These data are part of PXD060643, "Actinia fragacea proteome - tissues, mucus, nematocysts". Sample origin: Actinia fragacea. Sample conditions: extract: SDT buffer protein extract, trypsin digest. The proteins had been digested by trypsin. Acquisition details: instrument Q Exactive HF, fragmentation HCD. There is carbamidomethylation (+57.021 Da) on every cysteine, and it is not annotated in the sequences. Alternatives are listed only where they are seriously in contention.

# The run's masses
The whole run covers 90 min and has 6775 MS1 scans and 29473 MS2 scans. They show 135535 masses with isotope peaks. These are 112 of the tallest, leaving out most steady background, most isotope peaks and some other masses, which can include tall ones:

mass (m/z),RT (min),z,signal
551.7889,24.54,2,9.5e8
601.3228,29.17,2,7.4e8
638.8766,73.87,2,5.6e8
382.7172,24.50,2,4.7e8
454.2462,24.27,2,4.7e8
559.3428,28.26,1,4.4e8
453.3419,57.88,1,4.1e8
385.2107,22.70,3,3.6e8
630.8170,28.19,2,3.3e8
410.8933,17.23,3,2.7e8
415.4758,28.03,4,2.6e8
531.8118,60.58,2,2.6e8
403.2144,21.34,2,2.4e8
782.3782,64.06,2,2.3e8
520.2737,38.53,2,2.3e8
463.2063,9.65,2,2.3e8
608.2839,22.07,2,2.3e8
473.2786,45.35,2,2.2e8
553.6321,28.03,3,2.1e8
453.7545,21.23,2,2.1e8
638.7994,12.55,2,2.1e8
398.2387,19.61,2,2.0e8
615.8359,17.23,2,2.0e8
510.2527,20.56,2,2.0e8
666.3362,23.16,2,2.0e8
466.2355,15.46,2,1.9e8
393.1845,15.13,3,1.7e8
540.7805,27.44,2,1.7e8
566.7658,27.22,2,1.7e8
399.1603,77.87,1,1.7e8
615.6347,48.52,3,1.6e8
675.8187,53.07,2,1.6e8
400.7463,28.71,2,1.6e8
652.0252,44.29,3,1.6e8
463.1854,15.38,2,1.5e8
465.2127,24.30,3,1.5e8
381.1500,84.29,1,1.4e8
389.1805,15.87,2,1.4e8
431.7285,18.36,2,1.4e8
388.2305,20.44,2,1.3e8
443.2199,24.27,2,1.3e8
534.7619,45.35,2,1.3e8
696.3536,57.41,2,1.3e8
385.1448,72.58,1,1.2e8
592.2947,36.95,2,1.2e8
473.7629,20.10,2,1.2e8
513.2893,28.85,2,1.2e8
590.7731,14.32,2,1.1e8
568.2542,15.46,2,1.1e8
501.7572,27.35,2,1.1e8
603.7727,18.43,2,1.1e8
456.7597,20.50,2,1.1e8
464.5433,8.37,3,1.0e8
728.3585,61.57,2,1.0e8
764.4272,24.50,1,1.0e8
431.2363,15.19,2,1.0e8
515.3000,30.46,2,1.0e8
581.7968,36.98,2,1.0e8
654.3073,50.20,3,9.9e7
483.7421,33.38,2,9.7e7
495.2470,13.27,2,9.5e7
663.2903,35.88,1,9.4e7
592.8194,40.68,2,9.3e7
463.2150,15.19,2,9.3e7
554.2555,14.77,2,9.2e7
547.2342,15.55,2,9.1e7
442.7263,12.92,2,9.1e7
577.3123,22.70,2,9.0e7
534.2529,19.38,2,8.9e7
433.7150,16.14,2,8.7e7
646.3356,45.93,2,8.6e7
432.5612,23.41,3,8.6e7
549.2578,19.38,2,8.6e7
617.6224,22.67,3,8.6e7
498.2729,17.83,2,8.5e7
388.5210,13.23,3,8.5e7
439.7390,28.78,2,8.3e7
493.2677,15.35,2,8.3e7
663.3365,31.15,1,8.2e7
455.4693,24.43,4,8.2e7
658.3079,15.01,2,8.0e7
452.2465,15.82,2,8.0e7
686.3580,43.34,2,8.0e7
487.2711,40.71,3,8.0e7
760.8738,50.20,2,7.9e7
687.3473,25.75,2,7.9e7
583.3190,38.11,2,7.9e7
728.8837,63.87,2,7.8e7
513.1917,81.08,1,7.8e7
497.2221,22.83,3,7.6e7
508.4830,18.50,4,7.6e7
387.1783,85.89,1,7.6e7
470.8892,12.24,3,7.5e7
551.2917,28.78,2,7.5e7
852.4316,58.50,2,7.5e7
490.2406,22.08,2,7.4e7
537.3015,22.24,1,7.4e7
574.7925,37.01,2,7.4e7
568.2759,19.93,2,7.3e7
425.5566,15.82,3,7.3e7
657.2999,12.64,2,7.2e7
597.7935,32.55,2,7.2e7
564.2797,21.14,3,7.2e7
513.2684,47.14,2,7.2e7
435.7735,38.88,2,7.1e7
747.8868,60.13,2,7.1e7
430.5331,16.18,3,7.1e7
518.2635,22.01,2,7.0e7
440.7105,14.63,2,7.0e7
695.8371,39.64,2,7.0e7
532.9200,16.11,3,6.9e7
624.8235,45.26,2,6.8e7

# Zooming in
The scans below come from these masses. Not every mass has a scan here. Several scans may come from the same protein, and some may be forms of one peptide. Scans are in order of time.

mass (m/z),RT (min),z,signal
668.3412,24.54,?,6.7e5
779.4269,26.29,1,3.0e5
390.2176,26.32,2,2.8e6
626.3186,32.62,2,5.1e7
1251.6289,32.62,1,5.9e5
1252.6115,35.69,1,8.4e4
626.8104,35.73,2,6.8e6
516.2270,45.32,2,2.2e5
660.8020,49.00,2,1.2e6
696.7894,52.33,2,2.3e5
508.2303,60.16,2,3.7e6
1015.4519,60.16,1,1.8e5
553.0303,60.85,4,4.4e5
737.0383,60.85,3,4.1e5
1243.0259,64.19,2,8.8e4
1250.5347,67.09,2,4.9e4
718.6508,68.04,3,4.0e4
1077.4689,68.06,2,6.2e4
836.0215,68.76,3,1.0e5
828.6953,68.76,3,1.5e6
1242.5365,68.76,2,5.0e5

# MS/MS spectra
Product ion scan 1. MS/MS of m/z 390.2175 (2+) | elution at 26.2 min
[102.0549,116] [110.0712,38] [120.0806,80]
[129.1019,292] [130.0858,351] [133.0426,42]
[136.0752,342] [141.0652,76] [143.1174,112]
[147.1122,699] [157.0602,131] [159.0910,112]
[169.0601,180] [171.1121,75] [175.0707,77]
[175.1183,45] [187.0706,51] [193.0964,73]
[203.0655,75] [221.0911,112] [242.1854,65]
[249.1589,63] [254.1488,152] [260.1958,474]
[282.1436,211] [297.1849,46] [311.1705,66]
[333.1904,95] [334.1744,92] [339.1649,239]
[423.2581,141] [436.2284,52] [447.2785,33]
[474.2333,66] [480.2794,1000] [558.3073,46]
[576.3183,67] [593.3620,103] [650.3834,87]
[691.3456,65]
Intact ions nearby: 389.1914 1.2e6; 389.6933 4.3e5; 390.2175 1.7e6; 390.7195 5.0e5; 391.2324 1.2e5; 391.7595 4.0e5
What it could be:
1. EGLGYIK (prob. 99%)
From: Calmodulin-like protein 12 (LOC116305655, A0A6P8IVY0, Actinia tenebrosa)
Fragment ions: 147.11 is y1, 260.20 is y2, 423.26 is y3, 480.28 is y4, 593.36 is y5, 297.18 is y5^2, 650.38 is y6, 187.07 is b2, 129.10 is y1-H2O, 130.09 is y1-NH3, 242.19 is y2-H2O, 169.06 is b2-H2O, 282.14 is b3-H2O, 339.16 is b4-H2O, 102.05 is a1, 143.12 is internal-GL-CO, 171.11 is internal-GL, 193.10 is internal-GY-CO, 221.09 is internal-GY, 334.17 is internal-LGY, 136.08 is imm(Y)

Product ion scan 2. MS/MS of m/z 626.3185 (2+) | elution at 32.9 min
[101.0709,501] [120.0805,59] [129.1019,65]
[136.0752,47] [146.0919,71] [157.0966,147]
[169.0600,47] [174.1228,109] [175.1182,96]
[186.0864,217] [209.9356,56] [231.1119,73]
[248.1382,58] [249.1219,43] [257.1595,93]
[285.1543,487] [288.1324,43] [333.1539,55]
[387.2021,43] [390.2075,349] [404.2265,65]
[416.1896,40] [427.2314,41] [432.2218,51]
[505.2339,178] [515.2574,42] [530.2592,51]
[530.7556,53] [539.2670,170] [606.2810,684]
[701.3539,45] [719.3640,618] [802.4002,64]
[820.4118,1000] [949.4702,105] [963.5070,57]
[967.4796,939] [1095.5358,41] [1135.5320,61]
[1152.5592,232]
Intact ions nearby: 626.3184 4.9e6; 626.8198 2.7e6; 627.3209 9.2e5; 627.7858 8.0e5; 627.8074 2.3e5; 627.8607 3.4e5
What it could be:
1. VGQFTLTDSQR (prob. 99%)
From: Calmodulin-like protein 12 (LOC116305655, A0A6P8IVY0, Actinia tenebrosa)
Fragment ions: 175.12 is y1, 390.21 is y3, 505.23 is y4, 606.28 is y5, 719.36 is y6, 820.41 is y7, 967.48 is y8, 1095.54 is y9, 1152.56 is y10, 157.10 is b2, 285.15 is b3, 432.22 is b4, 701.35 is y6-H2O, 802.40 is y7-H2O, 539.27 is y9-H2O^2, 1135.53 is y10-NH3, 515.26 is b5-H2O, 129.10 is a2, 257.16 is a3, 404.23 is a4, 186.09 is internal-GQ, 231.11 is internal-FT-H2O, 249.12 is internal-FT, 333.15 is internal-GQF, 101.07 is imm(Q), 120.08 is imm(F)

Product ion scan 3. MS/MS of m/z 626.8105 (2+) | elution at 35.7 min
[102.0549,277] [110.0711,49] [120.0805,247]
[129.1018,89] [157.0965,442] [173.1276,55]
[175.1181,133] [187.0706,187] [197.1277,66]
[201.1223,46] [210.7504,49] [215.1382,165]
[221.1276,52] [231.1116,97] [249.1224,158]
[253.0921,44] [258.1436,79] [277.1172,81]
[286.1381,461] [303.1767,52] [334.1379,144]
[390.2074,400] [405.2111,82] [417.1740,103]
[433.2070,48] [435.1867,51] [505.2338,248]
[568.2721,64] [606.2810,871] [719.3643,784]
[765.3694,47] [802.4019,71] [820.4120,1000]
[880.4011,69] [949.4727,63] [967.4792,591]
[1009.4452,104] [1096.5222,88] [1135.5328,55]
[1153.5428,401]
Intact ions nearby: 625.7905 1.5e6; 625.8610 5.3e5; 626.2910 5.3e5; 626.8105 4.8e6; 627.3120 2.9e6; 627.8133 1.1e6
Relative to scan 2, the neutral mass is about 0.98 Da heavier. Recurring here: that scan's b2, y1, y3, y4, y5, y6, y7 and y8. Moved by the same mass: scan 2's b3 to 286.14, b4 to 433.21, y9 to 1096.52, y10 to 1153.54.
What it could be:
1. VGQ(deam)FTLTDSQR (prob. 99%)
From: Calmodulin-like protein 12 (LOC116305655, A0A6P8IVY0, Actinia tenebrosa)
Fragment ions: 175.12 is y1, 303.18 is y2, 390.21 is y3, 505.23 is y4, 606.28 is y5, 719.36 is y6, 820.41 is y7, 967.48 is y8, 1096.52 is y9, 1153.54 is y10, 157.10 is b2, 286.14 is b3, 433.21 is b4, 802.40 is y7-H2O, 949.47 is y8-H2O, 1135.53 is y10-H2O, 568.27 is y10-H2O^2, 129.10 is a2, 258.14 is a3, 405.21 is a4, 187.07 is internal-GQ(deam), 197.13 is internal-TL-H2O, 215.14 is internal-TL, 221.13 is internal-FT-CO, 231.11 is internal-FT-H2O, 249.12 is internal-FT, 277.12 is internal-Q(deam)F, 334.14 is internal-GQ(deam)F, 435.19 is internal-GQ(deam)FT, 120.08 is imm(F)

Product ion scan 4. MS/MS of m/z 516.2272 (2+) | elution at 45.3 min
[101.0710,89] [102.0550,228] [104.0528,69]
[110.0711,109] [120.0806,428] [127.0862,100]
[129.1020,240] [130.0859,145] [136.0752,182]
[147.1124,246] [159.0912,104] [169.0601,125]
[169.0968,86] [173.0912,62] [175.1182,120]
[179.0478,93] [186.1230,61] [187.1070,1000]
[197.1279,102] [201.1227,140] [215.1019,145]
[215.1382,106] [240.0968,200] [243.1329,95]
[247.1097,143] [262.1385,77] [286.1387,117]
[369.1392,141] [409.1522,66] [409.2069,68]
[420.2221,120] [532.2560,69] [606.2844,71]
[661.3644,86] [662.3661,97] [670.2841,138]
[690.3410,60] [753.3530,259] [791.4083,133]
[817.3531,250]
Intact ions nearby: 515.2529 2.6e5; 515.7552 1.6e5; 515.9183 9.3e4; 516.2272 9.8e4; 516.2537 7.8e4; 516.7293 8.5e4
What it could be:
1. DVFNM(ox)FDK (prob. 99%)
From: Calmodulin-like protein 12 (LOC116305655, A0A6P8IVY0, Actinia tenebrosa)
Fragment ions: 147.11 is y1, 262.14 is y2, 409.21 is y3, 670.28 is y5, 817.35 is y6, 215.10 is b2, 129.10 is y1-H2O, 130.09 is y1-NH3, 606.28 is y5-CH4SO, 753.35 is y6-CH4SO, 187.11 is a2, 409.15 is internal-FNM(ox), 104.05 is imm(M), 120.08 is imm(F)

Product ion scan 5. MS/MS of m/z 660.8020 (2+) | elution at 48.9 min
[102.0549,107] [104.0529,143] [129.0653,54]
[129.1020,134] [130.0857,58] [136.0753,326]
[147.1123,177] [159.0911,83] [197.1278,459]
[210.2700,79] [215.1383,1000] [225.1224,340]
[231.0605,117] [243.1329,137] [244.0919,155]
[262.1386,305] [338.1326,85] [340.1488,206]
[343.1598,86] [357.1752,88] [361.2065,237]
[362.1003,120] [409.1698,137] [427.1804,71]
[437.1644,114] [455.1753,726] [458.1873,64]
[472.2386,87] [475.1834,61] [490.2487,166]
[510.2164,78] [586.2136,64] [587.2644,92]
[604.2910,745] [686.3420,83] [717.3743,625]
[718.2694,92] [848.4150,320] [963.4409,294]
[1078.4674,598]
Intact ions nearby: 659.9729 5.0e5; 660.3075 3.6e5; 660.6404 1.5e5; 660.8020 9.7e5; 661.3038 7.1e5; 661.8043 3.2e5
What it could be:
1. ELDDMINEVDK (prob. 99%)
From: Calmodulin-like protein 12 (LOC116305655, A0A6P8IVY0, Actinia tenebrosa)
Fragment ions: 147.11 is y1, 262.14 is y2, 361.21 is y3, 490.25 is y4, 604.29 is y5, 717.37 is y6, 848.42 is y7, 963.44 is y8, 1078.47 is y9, 243.13 is b2, 129.10 is y1-H2O, 130.09 is y1-NH3, 472.24 is y4-H2O, 587.26 is y5-NH3, 225.12 is b2-H2O, 340.15 is b3-H2O, 455.18 is b4-H2O, 586.21 is b5-H2O, 102.05 is a1, 215.14 is a2, 231.06 is internal-DD, 244.09 is internal-NE, 343.16 is internal-NEV, 357.18 is internal-INE, 362.10 is internal-DDM, 458.19 is internal-NEVD, 475.18 is internal-LDDM, 104.05 is imm(M)

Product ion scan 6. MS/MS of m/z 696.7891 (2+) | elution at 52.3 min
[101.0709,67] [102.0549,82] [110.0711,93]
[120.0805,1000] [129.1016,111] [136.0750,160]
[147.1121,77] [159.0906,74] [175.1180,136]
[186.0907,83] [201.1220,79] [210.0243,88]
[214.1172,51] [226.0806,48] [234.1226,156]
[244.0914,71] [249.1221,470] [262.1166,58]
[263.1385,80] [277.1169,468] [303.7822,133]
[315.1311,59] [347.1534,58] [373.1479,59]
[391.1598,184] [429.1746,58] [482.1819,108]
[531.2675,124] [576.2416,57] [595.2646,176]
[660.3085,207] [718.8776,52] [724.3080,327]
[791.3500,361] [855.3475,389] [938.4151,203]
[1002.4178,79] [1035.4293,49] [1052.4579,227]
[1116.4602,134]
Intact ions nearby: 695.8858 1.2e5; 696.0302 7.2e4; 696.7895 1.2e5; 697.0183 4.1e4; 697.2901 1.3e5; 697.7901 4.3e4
What it could be:
1. FENFMELM(ox)CR (prob. 99%)
From: Calmodulin-like protein 12 (LOC116305655, A0A6P8IVY0, Actinia tenebrosa)
Fragment ions: 175.12 is y1, 482.18 is y3, 595.26 is y4, 724.31 is y5, 855.35 is y6, 1002.42 is y7, 1116.46 is y8, 277.12 is b2, 391.16 is b3, 531.27 is y4-CH4SO, 660.31 is y5-CH4SO, 791.35 is y6-CH4SO, 938.42 is y7-CH4SO, 1052.46 is y8-CH4SO, 373.15 is b3-H2O, 249.12 is a2, 226.08 is internal-EN-H2O, 234.12 is internal-NF-CO, 244.09 is internal-EN, 262.12 is internal-NF, 102.05 is imm(E), 120.08 is imm(F)

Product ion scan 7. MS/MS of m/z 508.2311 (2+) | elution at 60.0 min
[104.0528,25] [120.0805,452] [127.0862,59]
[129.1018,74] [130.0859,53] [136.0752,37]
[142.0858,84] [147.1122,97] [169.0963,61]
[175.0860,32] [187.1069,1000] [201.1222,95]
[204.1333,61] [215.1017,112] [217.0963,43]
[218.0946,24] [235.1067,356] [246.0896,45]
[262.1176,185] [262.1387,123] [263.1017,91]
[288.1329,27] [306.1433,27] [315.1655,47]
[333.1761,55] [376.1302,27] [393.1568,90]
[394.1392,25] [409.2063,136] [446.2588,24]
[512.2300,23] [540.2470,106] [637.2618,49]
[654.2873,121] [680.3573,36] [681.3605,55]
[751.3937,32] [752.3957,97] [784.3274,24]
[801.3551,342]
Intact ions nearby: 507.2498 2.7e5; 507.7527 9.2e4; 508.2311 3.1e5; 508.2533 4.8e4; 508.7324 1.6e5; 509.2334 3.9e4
Against scan 4, the neutral mass is about 15.99 Da lighter. The peaks in common include that scan's b2, y1, y2 and y3. Moved by the same mass: that scan's y5 to 654.29, y6 to 801.36.
What it could be:
1. DVFNMFDK (prob. 99%)
From: Calmodulin-like protein 12 (LOC116305655, A0A6P8IVY0, Actinia tenebrosa)
Fragment ions: 147.11 is y1, 262.14 is y2, 409.21 is y3, 540.25 is y4, 654.29 is y5, 801.36 is y6, 215.10 is b2, 129.10 is y1-H2O, 130.09 is y1-NH3, 637.26 is y5-NH3, 784.33 is y6-NH3, 187.11 is a2, 218.09 is internal-NM-CO, 246.09 is internal-NM, 262.12 is internal-FN, 393.16 is internal-FNM, 394.14 is internal-MFD, 104.05 is imm(M), 120.08 is imm(F)
Another precursor seems to contribute: DFASFIEGK, charge 2, m/z 507.25; its peaks: 204.13 is y2, 263.10 is b2, 333.18 is y3, 446.26 is y4, 680.36 is y6, 751.39 is y7

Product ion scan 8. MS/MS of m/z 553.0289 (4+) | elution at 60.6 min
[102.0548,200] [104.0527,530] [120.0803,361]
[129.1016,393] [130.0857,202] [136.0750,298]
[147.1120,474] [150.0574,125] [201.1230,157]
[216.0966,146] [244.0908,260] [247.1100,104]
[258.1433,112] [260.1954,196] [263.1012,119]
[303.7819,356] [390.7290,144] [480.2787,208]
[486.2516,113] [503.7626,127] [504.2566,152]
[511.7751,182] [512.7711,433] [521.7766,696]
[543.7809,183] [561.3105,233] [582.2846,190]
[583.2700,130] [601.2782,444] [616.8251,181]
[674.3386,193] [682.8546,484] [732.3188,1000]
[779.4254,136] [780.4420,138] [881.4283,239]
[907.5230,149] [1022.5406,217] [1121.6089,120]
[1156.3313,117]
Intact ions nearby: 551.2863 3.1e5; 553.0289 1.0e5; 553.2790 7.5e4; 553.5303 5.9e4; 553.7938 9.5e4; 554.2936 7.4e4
Relative to scan 1, this peptide measures about 1429.67 Da heavier. Recurring here: scan 1's y1, y2 and y4.
What it could be:
1. KELDDMINEVDKEGLGYIK (prob. 99%)
From: Calmodulin-like protein 12 (LOC116305655, A0A6P8IVY0, Actinia tenebrosa)
Fragment ions: 147.11 is y1, 260.20 is y2, 480.28 is y4, 779.43 is y7, 907.52 is y8, 1022.54 is y9, 511.78 is y9^2, 1121.61 is y10, 561.31 is y10^2, 682.85 is y12^2, 258.14 is b2, 486.25 is b4, 601.28 is b5, 732.32 is b6, 129.10 is y1-H2O, 130.09 is y1-NH3, 616.83 is y11-H2O^2, 674.34 is y12-NH3^2, 583.27 is b5-H2O, 216.10 is internal-NE-CO, 244.09 is internal-NE, 102.05 is imm(E), 104.05 is imm(M), 136.08 is imm(Y)

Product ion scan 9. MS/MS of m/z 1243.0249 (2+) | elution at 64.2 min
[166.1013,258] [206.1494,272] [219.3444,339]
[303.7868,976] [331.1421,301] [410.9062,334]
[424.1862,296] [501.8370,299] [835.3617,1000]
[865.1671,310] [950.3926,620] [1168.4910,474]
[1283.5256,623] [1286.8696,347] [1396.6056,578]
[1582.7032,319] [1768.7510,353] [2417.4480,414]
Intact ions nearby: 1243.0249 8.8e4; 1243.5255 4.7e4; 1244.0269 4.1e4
What it could be:
1. MAQEQEEGSVLDAFN(deam)SWDQSGR (prob. 90%)
From: Calmodulin-like protein 12 (LOC116305655, A0A6P8IVY0, Actinia tenebrosa)
Fragment ions: 835.36 is y7, 950.39 is y8, 1168.49 is y10, 1283.53 is y11, 1396.61 is y12, 1582.70 is y14, 1768.75 is y16, 331.14 is b3

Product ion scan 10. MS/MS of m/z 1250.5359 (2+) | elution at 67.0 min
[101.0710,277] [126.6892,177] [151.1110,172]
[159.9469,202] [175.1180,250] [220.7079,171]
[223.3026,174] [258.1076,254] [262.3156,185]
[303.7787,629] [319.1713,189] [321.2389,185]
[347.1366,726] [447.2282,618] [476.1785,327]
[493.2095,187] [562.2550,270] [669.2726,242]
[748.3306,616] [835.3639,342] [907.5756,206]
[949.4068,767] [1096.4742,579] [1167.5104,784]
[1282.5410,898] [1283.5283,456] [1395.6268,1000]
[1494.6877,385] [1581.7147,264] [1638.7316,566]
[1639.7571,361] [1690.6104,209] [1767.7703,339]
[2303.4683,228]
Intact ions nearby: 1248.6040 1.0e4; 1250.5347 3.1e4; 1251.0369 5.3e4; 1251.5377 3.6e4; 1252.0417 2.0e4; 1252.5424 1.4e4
What it could be:
1. M(ox)AQEQEEGSVLDAFNSWDQSGR (prob. 99%)
From: Calmodulin-like protein 12 (LOC116305655, A0A6P8IVY0, Actinia tenebrosa)
Fragment ions: 175.12 is y1, 319.17 is y3, 447.23 is y4, 562.26 is y5, 748.33 is y6, 835.36 is y7, 949.41 is y8, 1096.47 is y9, 1167.51 is y10, 1282.54 is y11, 1395.63 is y12, 1494.69 is y13, 1581.71 is y14, 1638.73 is y15, 1767.77 is y16, 347.14 is b3, 476.18 is b4, 258.11 is internal-QE, 101.07 is imm(Q)

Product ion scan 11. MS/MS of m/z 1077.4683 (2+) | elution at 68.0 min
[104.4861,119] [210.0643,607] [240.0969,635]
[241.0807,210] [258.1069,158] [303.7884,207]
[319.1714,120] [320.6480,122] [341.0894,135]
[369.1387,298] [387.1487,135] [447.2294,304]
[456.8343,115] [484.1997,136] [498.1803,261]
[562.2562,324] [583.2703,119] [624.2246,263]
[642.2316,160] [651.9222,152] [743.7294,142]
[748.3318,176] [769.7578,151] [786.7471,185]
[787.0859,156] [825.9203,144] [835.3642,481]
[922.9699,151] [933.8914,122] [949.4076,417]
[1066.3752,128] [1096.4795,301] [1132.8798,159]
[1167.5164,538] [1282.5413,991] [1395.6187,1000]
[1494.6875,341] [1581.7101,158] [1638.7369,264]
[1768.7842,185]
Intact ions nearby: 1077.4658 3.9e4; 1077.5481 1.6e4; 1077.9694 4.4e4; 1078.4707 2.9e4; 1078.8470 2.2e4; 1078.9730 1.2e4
Relative to scan 10, the neutral mass is about 346.14 Da lighter. Recurring here: that scan's y8, y9, y10, y11, y12, y13, y14 and y15.
What it could be:
1. EQEEGSVLDAFNSWDQSGR (prob. 99%)
From: Calmodulin-like protein 12 (LOC116305655, A0A6P8IVY0, Actinia tenebrosa)
Fragment ions: 319.17 is y3, 447.23 is y4, 562.26 is y5, 748.33 is y6, 835.36 is y7, 949.41 is y8, 1096.48 is y9, 1167.52 is y10, 1282.54 is y11, 1395.62 is y12, 1494.69 is y13, 1581.71 is y14, 1638.74 is y15, 258.11 is b2, 387.15 is b3, 240.10 is b2-H2O, 241.08 is b2-NH3, 369.14 is b3-H2O, 498.18 is b4-H2O, 642.23 is b6-H2O

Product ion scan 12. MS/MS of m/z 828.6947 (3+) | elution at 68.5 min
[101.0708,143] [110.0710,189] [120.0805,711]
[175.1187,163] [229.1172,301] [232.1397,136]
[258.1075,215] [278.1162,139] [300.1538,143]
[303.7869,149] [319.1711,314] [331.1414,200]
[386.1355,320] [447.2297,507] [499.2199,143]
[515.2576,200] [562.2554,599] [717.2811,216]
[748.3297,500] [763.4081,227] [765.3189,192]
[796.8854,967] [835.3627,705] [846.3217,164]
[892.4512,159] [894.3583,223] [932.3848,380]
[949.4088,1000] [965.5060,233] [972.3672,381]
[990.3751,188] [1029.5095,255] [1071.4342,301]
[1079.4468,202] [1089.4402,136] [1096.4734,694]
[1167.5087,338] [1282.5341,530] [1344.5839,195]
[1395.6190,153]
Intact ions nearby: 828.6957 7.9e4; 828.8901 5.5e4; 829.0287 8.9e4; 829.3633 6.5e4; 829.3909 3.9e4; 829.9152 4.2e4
Relative to scan 9, the neutral mass is about 0.97 Da lighter. Shared peaks include that scan's b3 and y7. Moved by the same mass: that scan's y8 to 949.41, y10 to 1167.51, y11 to 1282.53, y12 to 1395.62.
What it could be:
1. MAQEQEEGSVLDAFNSWDQSGR (prob. 99%)
From: Calmodulin-like protein 12 (LOC116305655, A0A6P8IVY0, Actinia tenebrosa)
Fragment ions: 175.12 is y1, 232.14 is y2, 319.17 is y3, 447.23 is y4, 562.26 is y5, 748.33 is y6, 835.36 is y7, 949.41 is y8, 1096.47 is y9, 1167.51 is y10, 1282.53 is y11, 1395.62 is y12, 331.14 is b3, 717.28 is b6, 846.32 is b7, 990.38 is b9, 1089.44 is b10, 932.38 is y8-NH3, 1079.45 is y9-NH3, 972.37 is b9-H2O, 1071.43 is b10-H2O, 229.12 is internal-LD, 258.11 is internal-QE, 300.15 is internal-LDA, 101.07 is imm(Q), 120.08 is imm(F)

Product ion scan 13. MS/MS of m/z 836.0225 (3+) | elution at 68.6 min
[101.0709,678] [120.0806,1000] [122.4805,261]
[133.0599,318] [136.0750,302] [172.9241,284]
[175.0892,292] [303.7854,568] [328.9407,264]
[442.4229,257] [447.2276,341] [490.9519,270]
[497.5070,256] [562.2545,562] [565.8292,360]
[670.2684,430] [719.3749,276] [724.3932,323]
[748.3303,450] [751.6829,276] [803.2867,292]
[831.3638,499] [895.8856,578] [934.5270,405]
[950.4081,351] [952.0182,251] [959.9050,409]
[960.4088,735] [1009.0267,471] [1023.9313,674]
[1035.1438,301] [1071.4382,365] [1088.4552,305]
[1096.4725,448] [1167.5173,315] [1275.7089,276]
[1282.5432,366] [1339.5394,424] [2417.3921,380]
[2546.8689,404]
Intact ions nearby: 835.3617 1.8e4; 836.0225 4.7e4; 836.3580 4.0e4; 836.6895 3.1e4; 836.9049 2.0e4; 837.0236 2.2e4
What it could be:
1. MAQEQEEGSVLDAFNSWDQSGR plus a sodium ion in place of a proton (+21.982 Da), site not determined (prob. 40%)
2. another sequence or form (prob. 60%)
From: Calmodulin-like protein 12 (LOC116305655, A0A6P8IVY0, Actinia tenebrosa), if the peptide is right
Fragment ions: 447.23 is y4, 562.25 is y5, 748.33 is y6, 1096.47 is y9, 1167.52 is y10, 1282.54 is y11, 959.91 is y17^2, 1023.93 is y18^2, 1088.46 is y19^2, 1339.54 is b12, 175.09 is a2, 101.07 is imm(Q), 120.08 is imm(F), 960.41 is y17^2 iso1

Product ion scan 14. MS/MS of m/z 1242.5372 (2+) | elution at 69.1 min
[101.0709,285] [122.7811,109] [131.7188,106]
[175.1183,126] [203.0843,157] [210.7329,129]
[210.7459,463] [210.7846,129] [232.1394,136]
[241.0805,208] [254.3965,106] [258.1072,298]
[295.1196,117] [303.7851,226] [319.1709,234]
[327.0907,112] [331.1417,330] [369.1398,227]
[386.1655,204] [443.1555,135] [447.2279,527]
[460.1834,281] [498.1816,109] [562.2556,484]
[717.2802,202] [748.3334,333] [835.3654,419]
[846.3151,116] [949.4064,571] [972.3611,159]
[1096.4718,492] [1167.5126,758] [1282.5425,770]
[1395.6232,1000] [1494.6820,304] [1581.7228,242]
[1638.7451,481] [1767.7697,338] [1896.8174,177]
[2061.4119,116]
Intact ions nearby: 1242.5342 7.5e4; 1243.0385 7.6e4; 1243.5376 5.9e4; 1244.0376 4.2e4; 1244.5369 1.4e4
The same neutral mass as scan 12, at another charge. Shared peaks include scan 12's y5, y6, y7, y8, y9, y10, y11 and y12.
What it could be:
1. MAQEQEEGSVLDAFNSWDQSGR (prob. 99%)
From: Calmodulin-like protein 12 (LOC116305655, A0A6P8IVY0, Actinia tenebrosa)
Fragment ions: 175.12 is y1, 232.14 is y2, 319.17 is y3, 447.23 is y4, 562.26 is y5, 748.33 is y6, 835.37 is y7, 949.41 is y8, 1096.47 is y9, 1167.51 is y10, 1282.54 is y11, 1395.62 is y12, 1494.68 is y13, 1581.72 is y14, 1638.75 is y15, 1767.77 is y16, 1896.82 is y17, 203.08 is b2, 331.14 is b3, 460.18 is b4, 717.28 is b6, 443.16 is b4-NH3, 972.36 is b9-H2O, 258.11 is internal-QE, 386.17 is internal-QEQ, 101.07 is imm(Q)

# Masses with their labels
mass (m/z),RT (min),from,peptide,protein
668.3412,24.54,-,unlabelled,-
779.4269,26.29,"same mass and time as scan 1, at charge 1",EGLGYIK,Calmodulin-like protein 12 (A0A6P8IVY0)
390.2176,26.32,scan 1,EGLGYIK,Calmodulin-like protein 12 (A0A6P8IVY0)
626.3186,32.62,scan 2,VGQFTLTDSQR,Calmodulin-like protein 12 (A0A6P8IVY0)
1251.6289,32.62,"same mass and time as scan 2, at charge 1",VGQFTLTDSQR,Calmodulin-like protein 12 (A0A6P8IVY0)
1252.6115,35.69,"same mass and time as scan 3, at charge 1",VGQ(deam)FTLTDSQR,Calmodulin-like protein 12 (A0A6P8IVY0)
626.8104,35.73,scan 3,VGQ(deam)FTLTDSQR,Calmodulin-like protein 12 (A0A6P8IVY0)
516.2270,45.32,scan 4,DVFNM(ox)FDK,Calmodulin-like protein 12 (A0A6P8IVY0)
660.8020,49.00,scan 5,ELDDMINEVDK,Calmodulin-like protein 12 (A0A6P8IVY0)
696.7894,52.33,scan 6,FENFMELM(ox)CR,Calmodulin-like protein 12 (A0A6P8IVY0)
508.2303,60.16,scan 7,DVFNMFDK,Calmodulin-like protein 12 (A0A6P8IVY0)
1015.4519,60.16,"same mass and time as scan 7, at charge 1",DVFNMFDK,Calmodulin-like protein 12 (A0A6P8IVY0)
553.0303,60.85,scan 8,KELDDMINEVDKEGLGYIK,Calmodulin-like protein 12 (A0A6P8IVY0)
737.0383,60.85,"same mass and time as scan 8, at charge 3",KELDDMINEVDKEGLGYIK,Calmodulin-like protein 12 (A0A6P8IVY0)
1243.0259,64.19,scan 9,MAQEQEEGSVLDAFN(deam)SWDQSGR,Calmodulin-like protein 12 (A0A6P8IVY0)
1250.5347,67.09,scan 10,M(ox)AQEQEEGSVLDAFNSWDQSGR,Calmodulin-like protein 12 (A0A6P8IVY0)
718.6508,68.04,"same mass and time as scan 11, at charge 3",EQEEGSVLDAFNSWDQSGR,Calmodulin-like protein 12 (A0A6P8IVY0)
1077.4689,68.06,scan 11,EQEEGSVLDAFNSWDQSGR,Calmodulin-like protein 12 (A0A6P8IVY0)
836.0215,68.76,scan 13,"MAQEQEEGSVLDAFNSWDQSGR plus a sodium ion in place of a proton (+21.982 Da), site not determined (only a guess)","Calmodulin-like protein 12 (A0A6P8IVY0), if the peptide is right"
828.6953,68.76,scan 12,MAQEQEEGSVLDAFNSWDQSGR,Calmodulin-like protein 12 (A0A6P8IVY0)
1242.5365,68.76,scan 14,MAQEQEEGSVLDAFNSWDQSGR,Calmodulin-like protein 12 (A0A6P8IVY0)

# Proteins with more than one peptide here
- Scans 1, 2, 3, 4, 5, 6, 7, 8, 9, 10, 11, 12 and 14: 8 peptides of Calmodulin-like protein 12 (LOC116305655, A0A6P8IVY0, Actinia tenebrosa). These scans cover residues 2-12, 79-100, 196-203 and 228-256 of its 327 residues. Scan 13 may belong here too.